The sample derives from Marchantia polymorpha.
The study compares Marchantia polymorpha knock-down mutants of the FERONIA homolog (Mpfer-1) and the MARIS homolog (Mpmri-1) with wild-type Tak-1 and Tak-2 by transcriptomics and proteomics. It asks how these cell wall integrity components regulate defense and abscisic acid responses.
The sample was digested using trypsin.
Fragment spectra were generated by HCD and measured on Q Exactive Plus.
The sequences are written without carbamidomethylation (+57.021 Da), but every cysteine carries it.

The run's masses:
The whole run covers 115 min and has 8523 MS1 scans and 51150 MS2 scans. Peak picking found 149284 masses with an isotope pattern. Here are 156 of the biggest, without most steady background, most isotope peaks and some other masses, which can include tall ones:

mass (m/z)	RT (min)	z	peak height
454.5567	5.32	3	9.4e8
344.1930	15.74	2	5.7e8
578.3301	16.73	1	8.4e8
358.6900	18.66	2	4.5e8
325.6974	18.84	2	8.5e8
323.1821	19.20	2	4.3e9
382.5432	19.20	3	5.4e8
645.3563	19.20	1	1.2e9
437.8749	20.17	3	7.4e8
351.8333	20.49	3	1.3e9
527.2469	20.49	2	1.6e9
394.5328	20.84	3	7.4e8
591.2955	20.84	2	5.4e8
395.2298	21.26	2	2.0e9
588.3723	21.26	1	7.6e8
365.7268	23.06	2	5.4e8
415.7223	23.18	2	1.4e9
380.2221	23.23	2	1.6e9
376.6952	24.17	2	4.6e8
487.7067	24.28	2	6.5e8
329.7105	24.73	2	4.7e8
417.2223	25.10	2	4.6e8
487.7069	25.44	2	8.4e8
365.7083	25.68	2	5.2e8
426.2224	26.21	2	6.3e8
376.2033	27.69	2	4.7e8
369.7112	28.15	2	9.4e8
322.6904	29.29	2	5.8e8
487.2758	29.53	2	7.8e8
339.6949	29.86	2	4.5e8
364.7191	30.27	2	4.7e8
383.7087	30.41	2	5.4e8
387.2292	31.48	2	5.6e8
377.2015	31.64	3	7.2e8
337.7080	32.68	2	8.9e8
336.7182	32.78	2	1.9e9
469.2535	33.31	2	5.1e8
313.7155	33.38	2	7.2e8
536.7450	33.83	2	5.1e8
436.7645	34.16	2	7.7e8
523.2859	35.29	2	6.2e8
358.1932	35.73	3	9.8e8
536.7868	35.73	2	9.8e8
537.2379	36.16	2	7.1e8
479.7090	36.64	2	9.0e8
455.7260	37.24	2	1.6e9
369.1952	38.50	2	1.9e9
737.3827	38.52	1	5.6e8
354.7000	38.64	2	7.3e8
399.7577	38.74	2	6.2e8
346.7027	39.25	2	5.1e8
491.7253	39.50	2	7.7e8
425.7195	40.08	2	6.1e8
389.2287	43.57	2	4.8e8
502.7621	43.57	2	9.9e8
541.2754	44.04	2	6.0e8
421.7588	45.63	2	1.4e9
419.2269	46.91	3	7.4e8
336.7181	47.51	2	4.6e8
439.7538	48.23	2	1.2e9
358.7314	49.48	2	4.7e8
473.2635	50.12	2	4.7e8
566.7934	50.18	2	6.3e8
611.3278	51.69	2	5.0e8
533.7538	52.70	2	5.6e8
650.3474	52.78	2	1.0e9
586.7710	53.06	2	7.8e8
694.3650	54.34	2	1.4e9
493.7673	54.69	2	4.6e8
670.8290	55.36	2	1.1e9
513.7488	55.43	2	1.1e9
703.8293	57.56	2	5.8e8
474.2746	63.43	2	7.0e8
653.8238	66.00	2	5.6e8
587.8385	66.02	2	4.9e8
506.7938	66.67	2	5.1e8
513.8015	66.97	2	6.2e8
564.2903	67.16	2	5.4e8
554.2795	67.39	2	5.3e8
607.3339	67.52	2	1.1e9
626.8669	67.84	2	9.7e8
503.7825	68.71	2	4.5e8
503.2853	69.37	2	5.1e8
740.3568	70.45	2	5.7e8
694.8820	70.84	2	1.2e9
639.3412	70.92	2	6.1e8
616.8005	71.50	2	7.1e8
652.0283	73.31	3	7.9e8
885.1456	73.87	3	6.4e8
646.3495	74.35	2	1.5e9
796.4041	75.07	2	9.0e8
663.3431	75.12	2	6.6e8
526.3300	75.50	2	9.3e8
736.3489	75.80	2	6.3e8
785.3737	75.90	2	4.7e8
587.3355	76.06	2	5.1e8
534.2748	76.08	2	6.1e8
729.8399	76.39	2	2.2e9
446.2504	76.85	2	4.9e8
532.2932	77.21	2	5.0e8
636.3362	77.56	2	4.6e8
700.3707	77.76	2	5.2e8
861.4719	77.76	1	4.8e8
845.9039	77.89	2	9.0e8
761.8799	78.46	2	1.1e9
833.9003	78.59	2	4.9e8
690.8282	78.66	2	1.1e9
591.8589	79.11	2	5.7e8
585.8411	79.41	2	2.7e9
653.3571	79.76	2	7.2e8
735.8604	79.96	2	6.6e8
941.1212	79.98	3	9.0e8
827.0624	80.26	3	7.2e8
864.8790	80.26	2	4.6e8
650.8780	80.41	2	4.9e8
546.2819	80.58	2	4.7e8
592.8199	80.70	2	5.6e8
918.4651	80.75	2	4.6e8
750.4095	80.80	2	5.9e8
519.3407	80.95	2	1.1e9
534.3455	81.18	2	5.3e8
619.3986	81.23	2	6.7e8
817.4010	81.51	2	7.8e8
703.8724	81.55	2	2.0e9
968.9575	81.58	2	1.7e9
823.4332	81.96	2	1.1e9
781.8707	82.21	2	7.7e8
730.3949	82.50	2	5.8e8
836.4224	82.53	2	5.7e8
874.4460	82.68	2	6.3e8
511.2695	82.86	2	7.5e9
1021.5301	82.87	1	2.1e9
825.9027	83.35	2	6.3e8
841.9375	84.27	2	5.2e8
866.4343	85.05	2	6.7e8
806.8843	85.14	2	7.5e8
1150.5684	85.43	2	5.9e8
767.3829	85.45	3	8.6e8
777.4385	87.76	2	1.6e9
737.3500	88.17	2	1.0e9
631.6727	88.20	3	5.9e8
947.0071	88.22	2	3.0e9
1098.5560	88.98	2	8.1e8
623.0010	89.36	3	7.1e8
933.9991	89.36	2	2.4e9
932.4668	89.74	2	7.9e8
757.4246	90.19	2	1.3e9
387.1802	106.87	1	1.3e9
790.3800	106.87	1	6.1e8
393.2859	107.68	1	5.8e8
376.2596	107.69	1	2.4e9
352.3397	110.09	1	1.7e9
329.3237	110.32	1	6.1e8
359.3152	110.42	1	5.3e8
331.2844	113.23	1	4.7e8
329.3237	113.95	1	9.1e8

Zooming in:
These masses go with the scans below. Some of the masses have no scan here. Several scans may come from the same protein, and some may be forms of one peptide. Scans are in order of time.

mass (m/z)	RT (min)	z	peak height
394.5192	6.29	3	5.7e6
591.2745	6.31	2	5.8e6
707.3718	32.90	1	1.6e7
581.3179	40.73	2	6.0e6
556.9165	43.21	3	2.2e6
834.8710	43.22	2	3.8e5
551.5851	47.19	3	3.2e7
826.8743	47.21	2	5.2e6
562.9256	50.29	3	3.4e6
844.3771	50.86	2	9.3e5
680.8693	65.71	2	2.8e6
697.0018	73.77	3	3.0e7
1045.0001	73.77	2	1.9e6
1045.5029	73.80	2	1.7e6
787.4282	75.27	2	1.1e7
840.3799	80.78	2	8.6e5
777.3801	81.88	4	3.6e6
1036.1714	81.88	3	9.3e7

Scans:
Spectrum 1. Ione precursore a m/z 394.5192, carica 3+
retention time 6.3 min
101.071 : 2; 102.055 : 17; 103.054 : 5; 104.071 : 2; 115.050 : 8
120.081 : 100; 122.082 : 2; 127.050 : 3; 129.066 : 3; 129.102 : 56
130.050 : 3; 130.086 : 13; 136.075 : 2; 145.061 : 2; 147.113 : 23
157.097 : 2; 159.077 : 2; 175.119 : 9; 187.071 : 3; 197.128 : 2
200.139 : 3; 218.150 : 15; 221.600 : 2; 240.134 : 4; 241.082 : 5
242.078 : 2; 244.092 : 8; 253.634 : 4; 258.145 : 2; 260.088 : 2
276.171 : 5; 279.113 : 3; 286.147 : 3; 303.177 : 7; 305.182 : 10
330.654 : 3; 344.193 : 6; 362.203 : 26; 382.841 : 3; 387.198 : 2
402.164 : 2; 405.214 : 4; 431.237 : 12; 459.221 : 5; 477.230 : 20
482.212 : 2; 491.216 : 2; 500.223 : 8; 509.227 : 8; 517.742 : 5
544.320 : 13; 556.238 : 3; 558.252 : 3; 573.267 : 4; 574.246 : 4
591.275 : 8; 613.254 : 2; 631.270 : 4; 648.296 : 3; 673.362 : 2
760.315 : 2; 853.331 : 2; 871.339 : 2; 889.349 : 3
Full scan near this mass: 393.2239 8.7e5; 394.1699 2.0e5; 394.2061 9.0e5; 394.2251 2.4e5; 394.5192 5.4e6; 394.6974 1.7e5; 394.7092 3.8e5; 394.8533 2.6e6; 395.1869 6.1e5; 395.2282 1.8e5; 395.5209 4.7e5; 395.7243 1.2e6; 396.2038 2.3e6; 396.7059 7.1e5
Identified fragments:
ion	m/z
imm. E	102.055
imm. F	120.081
int. GS-H2O	127.050
y1-H2O	129.102
y1-NH3	130.086
int. GS	145.061
y1	147.113
int. SA	159.077
int. EG	187.071
y2-H2O	200.139
y2	218.150
int. KE-H2O	240.134
int. DGS-H2O	242.078
int. KE	258.145
int. DGS	260.088
b2	276.171
y3	305.182
y4-H2O	344.193
y4	362.203
b7-NH3++	402.164
b3	405.214
y5-H2O	459.221
y5	477.230
y10++	517.742
b5-H2O	573.267
b5-NH3	574.246
b5	591.275
y7-NH3	631.270
y7	648.296
y8-NH3	760.315
y9-NH3	889.349
Interpretation: FKEEGNDGSAK - very high
Protein: phosphopyruvate hydratase (AXG93_1783s1050, A0A176VF03)

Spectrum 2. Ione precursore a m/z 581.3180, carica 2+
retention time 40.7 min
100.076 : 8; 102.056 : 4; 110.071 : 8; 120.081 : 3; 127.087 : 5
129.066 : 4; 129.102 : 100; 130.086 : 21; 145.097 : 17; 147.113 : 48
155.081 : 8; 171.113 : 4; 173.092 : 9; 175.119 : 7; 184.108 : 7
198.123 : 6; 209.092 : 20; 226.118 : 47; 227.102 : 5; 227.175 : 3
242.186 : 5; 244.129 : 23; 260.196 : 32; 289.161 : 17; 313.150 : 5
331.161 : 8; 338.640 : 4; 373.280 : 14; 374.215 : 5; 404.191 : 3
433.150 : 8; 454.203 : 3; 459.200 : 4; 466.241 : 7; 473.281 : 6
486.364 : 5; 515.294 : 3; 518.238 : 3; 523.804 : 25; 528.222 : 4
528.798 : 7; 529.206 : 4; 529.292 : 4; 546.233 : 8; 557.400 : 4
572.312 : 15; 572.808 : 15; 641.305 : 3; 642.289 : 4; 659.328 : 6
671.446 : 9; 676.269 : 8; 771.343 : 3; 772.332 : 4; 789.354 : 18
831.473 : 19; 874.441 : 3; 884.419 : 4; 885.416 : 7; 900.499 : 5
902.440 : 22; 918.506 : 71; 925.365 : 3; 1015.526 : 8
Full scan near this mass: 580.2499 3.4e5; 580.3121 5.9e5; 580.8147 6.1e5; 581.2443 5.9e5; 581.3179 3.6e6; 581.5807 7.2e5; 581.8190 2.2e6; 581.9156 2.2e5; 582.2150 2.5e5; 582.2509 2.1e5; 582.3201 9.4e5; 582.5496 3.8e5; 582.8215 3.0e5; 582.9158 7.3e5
Identified fragments:
ion	m/z
y1-H2O	129.102
y1-NH3	130.086
y1	147.113
b2-H2O	226.118
b2-NH3	227.102
int. LL	227.175
y2-H2O	242.186
b2	244.129
y2	260.196
b3-H2O	313.150
b3	331.161
b6++	338.640
y3	373.280
int. SCNA	433.150
int. CNAL	459.200
y4	486.364
y9-NH3++	515.294
y9++	523.804
y5	557.400
prec-H2O++	572.312
prec-NH3++	572.808
y6	671.446
b6	676.269
b7-H2O	771.343
b7-NH3	772.332
b7	789.354
y7	831.473
a8	874.441
b8-NH3	885.416
y8-H2O	900.499
b8	902.440
y8	918.506
b9	1015.526
Interpretation: DKSCNALLLK - very high
Protein: phosphopyruvate hydratase (AXG93_1783s1050, A0A176VF03)

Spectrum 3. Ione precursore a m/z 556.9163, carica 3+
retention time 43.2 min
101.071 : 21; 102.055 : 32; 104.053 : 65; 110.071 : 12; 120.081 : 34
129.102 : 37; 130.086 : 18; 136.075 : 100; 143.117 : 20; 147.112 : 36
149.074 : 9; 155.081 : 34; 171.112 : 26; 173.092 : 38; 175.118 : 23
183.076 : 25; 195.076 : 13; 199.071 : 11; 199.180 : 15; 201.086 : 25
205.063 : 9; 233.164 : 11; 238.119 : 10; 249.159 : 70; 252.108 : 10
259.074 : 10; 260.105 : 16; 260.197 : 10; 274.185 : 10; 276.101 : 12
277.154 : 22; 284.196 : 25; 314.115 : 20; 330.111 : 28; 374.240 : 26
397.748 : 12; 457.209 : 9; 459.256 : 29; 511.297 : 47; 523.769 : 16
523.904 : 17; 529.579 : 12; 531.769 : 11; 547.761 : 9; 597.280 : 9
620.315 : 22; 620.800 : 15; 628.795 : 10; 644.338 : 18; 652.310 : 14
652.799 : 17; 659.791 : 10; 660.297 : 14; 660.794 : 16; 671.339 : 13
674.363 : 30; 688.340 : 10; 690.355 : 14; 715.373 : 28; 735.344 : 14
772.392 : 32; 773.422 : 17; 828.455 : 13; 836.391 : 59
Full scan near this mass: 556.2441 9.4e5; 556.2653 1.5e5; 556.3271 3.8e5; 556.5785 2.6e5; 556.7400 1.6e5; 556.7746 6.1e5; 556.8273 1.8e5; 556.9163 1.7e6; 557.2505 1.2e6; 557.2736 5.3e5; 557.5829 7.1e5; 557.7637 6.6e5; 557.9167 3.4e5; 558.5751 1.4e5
Identified fragments:
ion	m/z
imm. Q	101.071
a1	102.055
imm. M	104.053
imm. H	110.071
y1-H2O	129.102
y1-NH3	130.086
imm. Y	136.075
y1	147.112
a2	173.092
b2-H2O	183.076
b2	201.086
y2	260.197
b3-H2O	330.111
y3	374.240
y4	511.297
y9++	523.769
y10++	597.280
y11-H2O++	652.310
y11-NH3++	652.799
y5	674.363
y6	773.422
Interpretation: EAM[Oxidation]QM[Oxidation]GSEVYHNLK - very high
Protein: phosphopyruvate hydratase (AXG93_1783s1050, A0A176VF03)

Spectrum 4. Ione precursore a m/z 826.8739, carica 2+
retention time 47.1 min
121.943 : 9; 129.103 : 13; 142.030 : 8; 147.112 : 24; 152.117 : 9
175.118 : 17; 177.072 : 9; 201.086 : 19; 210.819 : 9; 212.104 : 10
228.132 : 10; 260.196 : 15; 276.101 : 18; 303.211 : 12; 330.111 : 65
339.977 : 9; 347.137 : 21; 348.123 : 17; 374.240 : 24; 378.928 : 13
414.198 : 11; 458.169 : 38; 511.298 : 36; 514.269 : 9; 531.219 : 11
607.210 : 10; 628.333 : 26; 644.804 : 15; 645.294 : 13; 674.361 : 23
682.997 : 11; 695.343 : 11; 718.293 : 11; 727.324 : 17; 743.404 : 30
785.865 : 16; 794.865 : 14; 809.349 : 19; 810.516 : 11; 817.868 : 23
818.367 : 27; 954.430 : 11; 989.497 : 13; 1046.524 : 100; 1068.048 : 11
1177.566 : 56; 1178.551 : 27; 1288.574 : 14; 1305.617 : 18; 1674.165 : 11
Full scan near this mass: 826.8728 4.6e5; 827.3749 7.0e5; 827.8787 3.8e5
Relative to scan 3, the neutral mass is about 15.99 Da lighter. Recurring here: scan 3's b2, y1, y2, y3, y4 and y5.
Identified fragments:
ion	m/z
y1-H2O	129.103
y1	147.112
b2	201.086
int. NL	228.132
y2	260.196
int. M[Oxidation]Q	276.101
b3-H2O	330.111
int. AM[Oxidation]Q	347.137
b3	348.123
y3	374.240
b4-H2O	458.169
y4	511.298
y11-NH3++	644.804
y5	674.361
prec-H2O++	817.868
prec-H2O++ isotope	818.367
y8	989.497
y9	1046.524
y10	1177.566
y11	1305.617
Interpretation: EAM[Oxidation]QMGSEVYHNLK - very high
Protein: phosphopyruvate hydratase (AXG93_1783s1050, A0A176VF03)

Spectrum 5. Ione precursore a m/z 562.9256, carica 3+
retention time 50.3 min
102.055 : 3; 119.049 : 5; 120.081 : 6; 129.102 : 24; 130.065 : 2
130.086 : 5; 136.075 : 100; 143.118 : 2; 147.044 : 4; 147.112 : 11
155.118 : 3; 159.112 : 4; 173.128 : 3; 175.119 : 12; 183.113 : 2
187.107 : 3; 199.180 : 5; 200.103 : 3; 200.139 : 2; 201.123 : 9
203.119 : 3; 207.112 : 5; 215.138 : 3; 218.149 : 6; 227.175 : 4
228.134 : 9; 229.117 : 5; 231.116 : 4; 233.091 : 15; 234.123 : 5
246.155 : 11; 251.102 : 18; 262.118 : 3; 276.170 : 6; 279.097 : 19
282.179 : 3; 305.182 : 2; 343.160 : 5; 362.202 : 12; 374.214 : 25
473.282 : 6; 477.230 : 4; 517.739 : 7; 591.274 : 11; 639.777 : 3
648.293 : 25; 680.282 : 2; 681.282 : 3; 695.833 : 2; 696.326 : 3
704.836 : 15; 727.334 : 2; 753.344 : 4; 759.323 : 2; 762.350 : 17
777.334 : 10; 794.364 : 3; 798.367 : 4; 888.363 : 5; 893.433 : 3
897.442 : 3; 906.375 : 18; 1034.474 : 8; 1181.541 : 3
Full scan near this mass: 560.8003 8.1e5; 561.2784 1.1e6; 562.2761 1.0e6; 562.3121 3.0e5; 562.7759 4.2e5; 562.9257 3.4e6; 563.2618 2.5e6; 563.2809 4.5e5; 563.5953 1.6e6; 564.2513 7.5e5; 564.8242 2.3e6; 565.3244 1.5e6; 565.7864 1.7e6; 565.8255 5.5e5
Against scan 1, the neutral mass is about 505.22 Da heavier. The peaks in common include that scan's y1, y2, y3, y4, y5, y7 and y10++.
Identified fragments:
ion	m/z
imm. E	102.055
imm. F	120.081
y1-H2O	129.102
y1-NH3	130.086
imm. Y	136.075
y1	147.112
y2-H2O	200.139
y2-NH3	201.123
y2	218.149
int. LN	228.134
int. DL	229.117
int. NF-CO	234.123
a2	251.102
int. NF	262.118
int. FK	276.170
b2	279.097
y3	305.182
int. DLN	343.160
y4	362.202
y5	477.230
y10++	517.739
y6	591.274
y12-NH3++	639.777
y7	648.293
y13-H2O++	695.833
y13-NH3++	696.326
y13++	704.836
y14-H2O++	753.344
y8-H2O	759.323
y14++	762.350
y8	777.334
y9-H2O	888.363
y9	906.375
y10	1034.474
y11	1181.541
Interpretation: YDLNFKEEGNDGSAK - very high
Protein: phosphopyruvate hydratase (AXG93_1783s1050, A0A176VF03)

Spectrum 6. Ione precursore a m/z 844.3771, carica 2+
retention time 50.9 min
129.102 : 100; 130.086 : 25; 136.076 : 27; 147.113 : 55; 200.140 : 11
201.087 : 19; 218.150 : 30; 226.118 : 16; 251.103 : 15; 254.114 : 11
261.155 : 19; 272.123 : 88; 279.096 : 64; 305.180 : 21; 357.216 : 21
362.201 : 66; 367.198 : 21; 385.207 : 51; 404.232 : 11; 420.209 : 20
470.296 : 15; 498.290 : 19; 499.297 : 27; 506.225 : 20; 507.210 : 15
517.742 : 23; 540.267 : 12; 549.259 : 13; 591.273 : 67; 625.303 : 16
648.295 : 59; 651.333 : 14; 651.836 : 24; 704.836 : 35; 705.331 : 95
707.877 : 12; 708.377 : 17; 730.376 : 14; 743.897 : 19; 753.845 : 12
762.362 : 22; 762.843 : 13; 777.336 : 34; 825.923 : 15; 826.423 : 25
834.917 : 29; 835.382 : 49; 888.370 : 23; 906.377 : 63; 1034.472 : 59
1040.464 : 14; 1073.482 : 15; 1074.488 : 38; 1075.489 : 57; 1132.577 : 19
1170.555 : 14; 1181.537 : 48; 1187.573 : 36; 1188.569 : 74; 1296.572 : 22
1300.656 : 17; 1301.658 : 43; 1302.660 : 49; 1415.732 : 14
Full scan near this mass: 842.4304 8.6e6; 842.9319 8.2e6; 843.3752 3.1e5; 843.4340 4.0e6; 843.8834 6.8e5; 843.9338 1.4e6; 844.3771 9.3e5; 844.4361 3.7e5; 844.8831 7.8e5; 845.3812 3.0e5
Relative to scan 5, the neutral mass is about 0.98 Da heavier. Shared peaks include that scan's y4, y6, y7, y8, y9, y10, y10++ and y11. Shifted by that mass, divided by the ion's charge: that scan's y13++ to 705.331, y14++ to 762.843.
Identified fragments:
ion	m/z
y1-H2O	129.102
y1-NH3	130.086
imm. Y	136.076
y1	147.113
y2-H2O	200.140
y2	218.150
a2	251.103
b2	279.096
y3	305.180
y4	362.201
b4	507.210
y10++	517.742
y6	591.273
y7	648.295
y13++	705.331
y14-H2O++	753.845
y14++	762.843
y8	777.336
y9-H2O	888.370
y9	906.377
y10	1034.472
b8	1040.464
y11	1181.537
y12	1296.572
Interpretation: YDLN[Deamidated]FKEEGNDGSAK - very high
Protein: phosphopyruvate hydratase (AXG93_1783s1050, A0A176VF03)

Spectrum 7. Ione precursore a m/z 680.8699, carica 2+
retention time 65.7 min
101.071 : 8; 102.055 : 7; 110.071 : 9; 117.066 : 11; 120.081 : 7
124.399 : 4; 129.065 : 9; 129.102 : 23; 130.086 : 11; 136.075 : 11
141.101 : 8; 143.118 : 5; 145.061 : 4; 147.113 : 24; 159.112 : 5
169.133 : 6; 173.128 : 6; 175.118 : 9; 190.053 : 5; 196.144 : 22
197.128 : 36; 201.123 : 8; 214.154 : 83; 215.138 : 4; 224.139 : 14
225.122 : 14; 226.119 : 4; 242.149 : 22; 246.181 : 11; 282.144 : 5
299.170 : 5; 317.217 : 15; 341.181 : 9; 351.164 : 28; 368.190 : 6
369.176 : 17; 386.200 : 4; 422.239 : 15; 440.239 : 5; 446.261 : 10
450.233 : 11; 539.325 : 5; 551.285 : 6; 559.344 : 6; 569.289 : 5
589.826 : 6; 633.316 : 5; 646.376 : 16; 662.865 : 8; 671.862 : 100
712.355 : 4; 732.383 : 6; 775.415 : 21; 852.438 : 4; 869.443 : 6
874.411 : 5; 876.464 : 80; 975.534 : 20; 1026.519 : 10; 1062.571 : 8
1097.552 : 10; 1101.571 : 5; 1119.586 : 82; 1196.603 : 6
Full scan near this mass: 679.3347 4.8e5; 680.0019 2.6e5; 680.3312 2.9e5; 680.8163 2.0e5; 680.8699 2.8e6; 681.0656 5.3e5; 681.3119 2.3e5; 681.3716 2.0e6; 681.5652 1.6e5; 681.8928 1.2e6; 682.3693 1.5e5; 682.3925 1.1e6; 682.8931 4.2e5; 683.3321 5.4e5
Identified fragments:
ion	m/z
a1	101.071
imm. E	102.055
int. GS-CO	117.066
y1-H2O	129.102
y1-NH3	130.086
int. GS	145.061
y1	147.113
int. VT-CO	173.128
int. VT	201.123
a2	214.154
b2-H2O	224.139
b2-NH3	225.122
b2	242.149
y2	246.181
b3-NH3	282.144
b3	299.170
y3	317.217
b4-H2O	368.190
b4-NH3	369.176
b4	386.200
y4	446.261
y5	559.344
b6-NH3	569.289
y6	646.376
prec-H2O++	671.862
y7	775.415
y8	876.464
y9	975.534
y10	1062.571
b11-H2O	1097.552
y11-H2O	1101.571
y11	1119.586
b12-H2O	1196.603
Interpretation: QIGSVTESIEAVK - very high
Protein: phosphopyruvate hydratase (AXG93_1783s1050, A0A176VF03)

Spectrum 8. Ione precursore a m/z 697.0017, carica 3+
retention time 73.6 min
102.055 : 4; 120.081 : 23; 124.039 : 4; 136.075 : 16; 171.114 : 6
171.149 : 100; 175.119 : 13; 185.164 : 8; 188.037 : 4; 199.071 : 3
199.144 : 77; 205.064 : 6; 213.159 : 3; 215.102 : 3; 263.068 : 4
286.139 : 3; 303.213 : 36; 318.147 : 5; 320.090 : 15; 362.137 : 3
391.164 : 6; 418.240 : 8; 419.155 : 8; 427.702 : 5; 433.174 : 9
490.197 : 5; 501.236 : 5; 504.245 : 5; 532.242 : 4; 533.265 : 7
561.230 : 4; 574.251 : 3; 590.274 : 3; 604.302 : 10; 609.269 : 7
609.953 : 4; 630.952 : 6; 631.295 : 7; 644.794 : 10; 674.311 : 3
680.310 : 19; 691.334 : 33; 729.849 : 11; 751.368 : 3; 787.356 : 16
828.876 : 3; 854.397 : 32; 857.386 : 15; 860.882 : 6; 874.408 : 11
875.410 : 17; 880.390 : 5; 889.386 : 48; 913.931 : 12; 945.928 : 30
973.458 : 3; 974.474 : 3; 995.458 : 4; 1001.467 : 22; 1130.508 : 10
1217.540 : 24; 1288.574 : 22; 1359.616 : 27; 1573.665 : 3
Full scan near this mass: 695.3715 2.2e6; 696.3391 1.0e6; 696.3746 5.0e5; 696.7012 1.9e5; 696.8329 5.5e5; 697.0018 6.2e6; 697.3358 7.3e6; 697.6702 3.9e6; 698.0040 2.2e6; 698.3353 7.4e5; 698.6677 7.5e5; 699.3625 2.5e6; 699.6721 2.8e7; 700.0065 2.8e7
Identified fragments:
ion	m/z
imm. E	102.055
imm. F	120.081
imm. Y	136.075
int. IG	171.114
a2	171.149
y1	175.119
int. VI-CO	185.164
b2	199.144
int. GM[Oxidation]	205.064
int. VI	213.159
int. DV	215.102
int. M[Oxidation]D	263.068
int. DVA	286.139
y2	303.213
int. IGM[Oxidation]	318.147
int. GM[Oxidation]D	320.090
int. M[Oxidation]DV	362.137
y3	418.240
int. GM[Oxidation]DV	419.155
y7++	427.702
int. IGM[Oxidation]D	433.174
y8++	501.236
y4	533.265
y5	604.302
y10++	609.269
y17+++	630.952
y11++	644.794
y6-NH3	674.311
y12++	680.310
y6	691.334
y13++	729.849
y14++	787.356
y15-CH4SO++	828.876
y7	854.397
y16-CH4SO++	857.386
y15++	860.882
y16++	889.386
y17-CH4SO++	913.931
y17++	945.928
y18++	995.458
y8	1001.467
y9	1130.508
y10	1217.540
y11	1288.574
y12	1359.616
Interpretation: VVIGM[Oxidation]DVAASEFYSADDKR - very high
Protein: phosphopyruvate hydratase (AXG93_1783s1050, A0A176VF03)

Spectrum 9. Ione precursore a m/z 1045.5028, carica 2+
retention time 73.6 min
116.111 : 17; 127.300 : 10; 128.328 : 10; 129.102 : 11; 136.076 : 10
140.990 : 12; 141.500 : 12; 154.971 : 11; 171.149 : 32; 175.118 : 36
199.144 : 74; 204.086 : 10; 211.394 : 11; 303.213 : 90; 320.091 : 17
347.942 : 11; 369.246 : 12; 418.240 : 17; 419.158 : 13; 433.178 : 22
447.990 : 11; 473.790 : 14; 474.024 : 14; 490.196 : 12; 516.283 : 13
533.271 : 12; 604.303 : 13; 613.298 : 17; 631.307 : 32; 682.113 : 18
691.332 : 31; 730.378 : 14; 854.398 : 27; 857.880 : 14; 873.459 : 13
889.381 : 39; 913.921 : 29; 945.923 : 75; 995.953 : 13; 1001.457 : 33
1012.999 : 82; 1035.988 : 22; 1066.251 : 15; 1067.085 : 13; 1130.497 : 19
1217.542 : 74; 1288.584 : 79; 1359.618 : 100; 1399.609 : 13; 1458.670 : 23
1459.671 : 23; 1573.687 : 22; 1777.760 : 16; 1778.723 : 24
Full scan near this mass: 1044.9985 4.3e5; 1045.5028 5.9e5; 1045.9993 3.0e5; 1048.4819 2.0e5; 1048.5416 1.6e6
Identified fragments:
ion	m/z
imm. Y	136.076
a2	171.149
y1	175.118
b2	199.144
y2	303.213
int. GM[Oxidation]D	320.091
b4	369.246
y3	418.240
int. GM[Oxidation]DV	419.158
b5	516.283
y4	533.271
y5	604.303
b6-H2O	613.298
b6	631.307
y6	691.332
b7	730.378
y7	854.398
y16++	889.381
y17++	945.923
y8	1001.457
prec-CH4SO++	1012.999
prec-H2O++	1035.988
y9	1130.497
y10	1217.542
y11	1288.584
y12	1359.618
y13	1458.670
y13 isotope	1459.671
y14	1573.687
y16	1777.760
Interpretation: VVIGM[Oxidation]DVAASEFYSADDKR via the M+1 peak - very high
Protein: phosphopyruvate hydratase (AXG93_1783s1050, A0A176VF03)

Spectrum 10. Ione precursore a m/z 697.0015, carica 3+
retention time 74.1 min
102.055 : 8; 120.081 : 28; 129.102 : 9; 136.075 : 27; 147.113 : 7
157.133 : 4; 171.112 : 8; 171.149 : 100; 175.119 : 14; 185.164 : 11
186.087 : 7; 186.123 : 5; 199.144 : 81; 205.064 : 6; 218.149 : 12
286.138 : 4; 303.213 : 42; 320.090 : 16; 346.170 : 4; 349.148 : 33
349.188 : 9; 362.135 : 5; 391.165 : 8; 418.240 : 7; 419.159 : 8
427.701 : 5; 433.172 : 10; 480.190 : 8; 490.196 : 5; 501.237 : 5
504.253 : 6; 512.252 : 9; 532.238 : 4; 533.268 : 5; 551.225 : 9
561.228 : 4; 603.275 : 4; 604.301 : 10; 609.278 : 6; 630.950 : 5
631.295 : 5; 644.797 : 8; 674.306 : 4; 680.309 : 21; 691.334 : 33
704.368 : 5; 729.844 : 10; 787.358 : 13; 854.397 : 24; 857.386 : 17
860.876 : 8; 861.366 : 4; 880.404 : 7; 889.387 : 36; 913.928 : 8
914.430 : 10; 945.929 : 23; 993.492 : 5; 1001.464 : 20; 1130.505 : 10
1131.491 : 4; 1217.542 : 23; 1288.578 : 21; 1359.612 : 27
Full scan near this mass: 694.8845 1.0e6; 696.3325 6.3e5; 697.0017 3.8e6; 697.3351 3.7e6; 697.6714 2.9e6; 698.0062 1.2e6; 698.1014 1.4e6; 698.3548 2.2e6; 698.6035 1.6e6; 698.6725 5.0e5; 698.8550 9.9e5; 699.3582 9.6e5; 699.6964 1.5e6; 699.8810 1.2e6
Same precursor as scan 8. Recurring here: scan 8's y12, y12++, y13++, y14++, y15++, y16++, y17++ and y17+++.
Identified fragments:
ion	m/z
imm. E	102.055
imm. F	120.081
imm. Y	136.075
int. IG	171.112
a2	171.149
y1	175.119
b2	199.144
int. GM[Oxidation]	205.064
int. DVA	286.138
y2	303.213
int. GM[Oxidation]D	320.090
y6++	346.170
int. M[Oxidation]DV	362.135
y3	418.240
int. GM[Oxidation]DV	419.159
y7++	427.701
int. IGM[Oxidation]D	433.172
y8++	501.237
y4	533.268
y5	604.301
y10++	609.278
y17+++	630.950
y11++	644.797
y6-NH3	674.306
y12++	680.309
y6	691.334
y13++	729.844
y14++	787.358
y7	854.397
y16-CH4SO++	857.386
y15++	860.876
y16++	889.387
y17-CH4SO++	913.928
y17-CH4SO++ isotope	914.430
y17++	945.929
y8	1001.464
y9	1130.505
y10	1217.542
y11	1288.578
y12	1359.612
Interpretation: VVIGM[Oxidation]DVAASEFYSADDKR - very high
Protein: phosphopyruvate hydratase (AXG93_1783s1050, A0A176VF03)

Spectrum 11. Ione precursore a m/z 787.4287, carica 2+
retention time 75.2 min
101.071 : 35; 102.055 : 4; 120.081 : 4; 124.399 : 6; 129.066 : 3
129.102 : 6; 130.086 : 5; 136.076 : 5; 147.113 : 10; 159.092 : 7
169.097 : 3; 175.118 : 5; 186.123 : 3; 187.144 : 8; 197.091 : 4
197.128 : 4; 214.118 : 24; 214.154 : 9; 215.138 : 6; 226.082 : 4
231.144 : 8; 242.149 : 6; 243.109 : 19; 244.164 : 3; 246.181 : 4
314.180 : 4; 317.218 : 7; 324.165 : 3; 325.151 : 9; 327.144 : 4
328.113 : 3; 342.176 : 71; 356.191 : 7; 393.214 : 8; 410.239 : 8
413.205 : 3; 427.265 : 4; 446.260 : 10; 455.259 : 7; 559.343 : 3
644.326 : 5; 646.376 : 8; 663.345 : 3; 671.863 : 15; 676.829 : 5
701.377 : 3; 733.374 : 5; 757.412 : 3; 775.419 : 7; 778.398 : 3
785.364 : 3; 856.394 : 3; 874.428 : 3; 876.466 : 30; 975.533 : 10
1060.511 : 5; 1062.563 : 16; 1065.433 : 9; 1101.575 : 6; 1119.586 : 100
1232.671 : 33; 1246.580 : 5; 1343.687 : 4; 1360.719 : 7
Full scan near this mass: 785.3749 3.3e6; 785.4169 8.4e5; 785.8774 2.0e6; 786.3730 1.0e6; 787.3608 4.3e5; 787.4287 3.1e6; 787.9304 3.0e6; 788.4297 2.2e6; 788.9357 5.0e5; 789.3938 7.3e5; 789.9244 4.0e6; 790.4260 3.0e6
Relative to scan 7, this peptide measures about 213.12 Da heavier. Recurring here: scan 7's y4, y5, y6, y7, y8, y9, y10 and y11. Moved by the same mass: that scan's b2 to 455.259 (b4 here).
Identified fragments:
ion	m/z
imm. Q	101.071
imm. E	102.055
y1-H2O	129.102
y1-NH3	130.086
y1	147.113
a2	186.123
b2-NH3	197.091
b2	214.118
int. QI-CO	214.154
int. QI	242.149
int. NQ	243.109
y2	246.181
a3	314.180
y3	317.218
b3-H2O	324.165
b3-NH3	325.151
b3	342.176
int. NQI	356.191
a4	427.265
y4	446.260
b4	455.259
y5	559.343
y6	646.376
y13-H2O++	671.863
y7-H2O	757.412
y7	775.419
y8	876.466
y9	975.533
y10	1062.563
y11-H2O	1101.575
y11	1119.586
y12	1232.671
y13	1360.719
Interpretation: VNQIGSVTESIEAVK - very high
Protein: phosphopyruvate hydratase (AXG93_1783s1050, A0A176VF03)

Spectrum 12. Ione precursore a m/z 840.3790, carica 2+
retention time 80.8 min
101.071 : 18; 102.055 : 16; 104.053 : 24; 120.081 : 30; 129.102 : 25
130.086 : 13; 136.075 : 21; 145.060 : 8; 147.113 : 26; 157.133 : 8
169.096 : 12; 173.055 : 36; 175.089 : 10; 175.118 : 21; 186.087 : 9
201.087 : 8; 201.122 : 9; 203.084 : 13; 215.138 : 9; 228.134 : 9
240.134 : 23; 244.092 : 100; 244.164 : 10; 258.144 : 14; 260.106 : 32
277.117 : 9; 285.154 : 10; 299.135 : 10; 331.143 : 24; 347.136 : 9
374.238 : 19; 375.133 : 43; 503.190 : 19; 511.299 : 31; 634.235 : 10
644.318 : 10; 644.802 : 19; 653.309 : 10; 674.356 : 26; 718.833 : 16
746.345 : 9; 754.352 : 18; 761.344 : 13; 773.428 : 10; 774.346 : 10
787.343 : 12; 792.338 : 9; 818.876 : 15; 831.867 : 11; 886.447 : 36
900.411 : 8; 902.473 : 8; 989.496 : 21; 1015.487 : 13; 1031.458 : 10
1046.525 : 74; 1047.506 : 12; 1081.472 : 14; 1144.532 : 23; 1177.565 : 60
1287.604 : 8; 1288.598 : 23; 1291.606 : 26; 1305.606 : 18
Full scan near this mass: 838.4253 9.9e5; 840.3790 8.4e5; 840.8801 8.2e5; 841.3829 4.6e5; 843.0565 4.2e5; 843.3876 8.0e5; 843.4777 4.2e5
Against scan 3, the neutral mass is about 11.02 Da heavier. Recurring here: that scan's y1, y3, y4, y5 and y6.
Identified fragments:
ion	m/z
imm. Q	101.071
imm. E	102.055
imm. M	104.053
y1-H2O	129.102
y1-NH3	130.086
imm. Y	136.075
a1	145.060
y1	147.113
b1	173.055
int. AM-CO	175.089
int. AM	203.084
int. NL	228.134
b2	244.092
int. MQ	260.106
int. AMQ	331.143
a3	347.136
y3	374.238
b3	375.133
b4	503.190
y4	511.299
b5	634.235
y11-H2O++	644.318
y11-NH3++	644.802
y11++	653.309
y5	674.356
y12++	718.833
y13++	754.352
y6	773.428
prec-NH3++	831.867
y7	902.473
y8	989.496
y9	1046.525
y10	1177.565
y11-H2O	1287.604
y11-NH3	1288.598
y11	1305.606
Interpretation: [Carbamyl]-EAMQMGSEVYHNLK - high
Protein: phosphopyruvate hydratase (AXG93_1783s1050, A0A176VF03)

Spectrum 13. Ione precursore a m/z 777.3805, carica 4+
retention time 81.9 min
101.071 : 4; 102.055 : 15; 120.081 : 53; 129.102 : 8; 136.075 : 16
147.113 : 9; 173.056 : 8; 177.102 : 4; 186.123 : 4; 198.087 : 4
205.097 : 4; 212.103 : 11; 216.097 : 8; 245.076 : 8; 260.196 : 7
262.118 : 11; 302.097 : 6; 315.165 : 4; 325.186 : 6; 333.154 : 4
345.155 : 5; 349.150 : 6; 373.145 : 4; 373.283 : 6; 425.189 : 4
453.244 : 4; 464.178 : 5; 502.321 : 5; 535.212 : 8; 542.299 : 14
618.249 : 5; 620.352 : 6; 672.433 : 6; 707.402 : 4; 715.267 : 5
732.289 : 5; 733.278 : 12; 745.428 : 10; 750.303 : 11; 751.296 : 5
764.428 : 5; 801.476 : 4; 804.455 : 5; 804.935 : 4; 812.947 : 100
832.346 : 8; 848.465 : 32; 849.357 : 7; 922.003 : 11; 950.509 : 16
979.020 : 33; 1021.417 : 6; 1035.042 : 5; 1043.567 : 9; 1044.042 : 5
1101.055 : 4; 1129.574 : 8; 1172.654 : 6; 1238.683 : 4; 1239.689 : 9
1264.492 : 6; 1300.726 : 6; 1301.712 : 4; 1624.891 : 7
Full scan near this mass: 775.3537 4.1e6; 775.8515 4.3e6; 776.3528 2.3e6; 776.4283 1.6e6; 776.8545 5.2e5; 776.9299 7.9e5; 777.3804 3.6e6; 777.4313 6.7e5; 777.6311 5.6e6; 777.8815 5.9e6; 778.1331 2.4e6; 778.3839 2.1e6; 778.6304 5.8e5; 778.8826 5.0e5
Identified fragments:
ion	m/z
imm. Q	101.071
imm. E	102.055
imm. F	120.081
y1-H2O	129.102
imm. Y	136.075
y1	147.113
int. GD	173.056
int. GF-CO	177.102
int. TN-H2O	198.087
int. GF	205.097
int. PN	212.103
int. TN	216.097
int. DE	245.076
y2	260.196
int. GGF	262.118
int. GDE	302.097
int. TNV	315.165
int. PNI	325.186
int. GGFA	333.154
b3	349.150
y3	373.283
int. PNIQ	453.244
b4	464.178
y4	502.321
b5	535.212
y14+++	542.299
b6-H2O	618.249
y6	672.433
y12++	707.402
b7-H2O	732.289
b7-NH3	733.278
b7	750.303
y13++	764.428
y7	801.476
y14++	812.947
b8-NH3	832.346
y15++	848.465
b8	849.357
y16++	922.003
y17++	950.509
y18++	979.020
b10	1021.417
y19-NH3++	1035.042
y20++	1101.055
y21++	1129.574
y10	1172.654
b13	1264.492
y11	1300.726
y14	1624.891
Interpretation: YGQDATNVGDEGGFAPNIQENKEGLELLK - very high
Protein: phosphopyruvate hydratase (AXG93_1783s1050, A0A176VF03)

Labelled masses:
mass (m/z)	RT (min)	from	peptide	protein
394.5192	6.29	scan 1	FKEEGNDGSAK	phosphopyruvate hydratase (A0A176VF03)
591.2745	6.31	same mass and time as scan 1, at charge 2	FKEEGNDGSAK	phosphopyruvate hydratase (A0A176VF03)
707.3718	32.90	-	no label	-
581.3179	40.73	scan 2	DKSCNALLLK	phosphopyruvate hydratase (A0A176VF03)
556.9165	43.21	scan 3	EAM[Oxidation]QM[Oxidation]GSEVYHNLK	phosphopyruvate hydratase (A0A176VF03)
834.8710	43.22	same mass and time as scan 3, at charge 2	EAM[Oxidation]QM[Oxidation]GSEVYHNLK	phosphopyruvate hydratase (A0A176VF03)
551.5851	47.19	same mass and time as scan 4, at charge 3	EAM[Oxidation]QMGSEVYHNLK	phosphopyruvate hydratase (A0A176VF03)
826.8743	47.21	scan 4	EAM[Oxidation]QMGSEVYHNLK	phosphopyruvate hydratase (A0A176VF03)
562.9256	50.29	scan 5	YDLNFKEEGNDGSAK	phosphopyruvate hydratase (A0A176VF03)
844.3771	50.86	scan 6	YDLN[Deamidated]FKEEGNDGSAK	phosphopyruvate hydratase (A0A176VF03)
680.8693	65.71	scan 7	QIGSVTESIEAVK	phosphopyruvate hydratase (A0A176VF03)
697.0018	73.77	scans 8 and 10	VVIGM[Oxidation]DVAASEFYSADDKR	phosphopyruvate hydratase (A0A176VF03)
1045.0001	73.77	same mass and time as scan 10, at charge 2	VVIGM[Oxidation]DVAASEFYSADDKR	phosphopyruvate hydratase (A0A176VF03)
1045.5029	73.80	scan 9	VVIGM[Oxidation]DVAASEFYSADDKR via the M+1 peak	phosphopyruvate hydratase (A0A176VF03)
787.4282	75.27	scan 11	VNQIGSVTESIEAVK	phosphopyruvate hydratase (A0A176VF03)
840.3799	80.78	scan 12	[Carbamyl]-EAMQMGSEVYHNLK	phosphopyruvate hydratase (A0A176VF03)
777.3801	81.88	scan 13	YGQDATNVGDEGGFAPNIQENKEGLELLK	phosphopyruvate hydratase (A0A176VF03)
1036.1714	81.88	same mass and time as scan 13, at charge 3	YGQDATNVGDEGGFAPNIQENKEGLELLK	phosphopyruvate hydratase (A0A176VF03)

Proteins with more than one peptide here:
- Scans 1, 2, 3, 4, 5, 6, 7, 8, 9, 10, 11, 12 and 13: 8 peptides of phosphopyruvate hydratase (AXG93_1783s1050, A0A176VF03). These scans cover residues 364-377, 384-412, 424-457 and 523-547 of its 624 residues.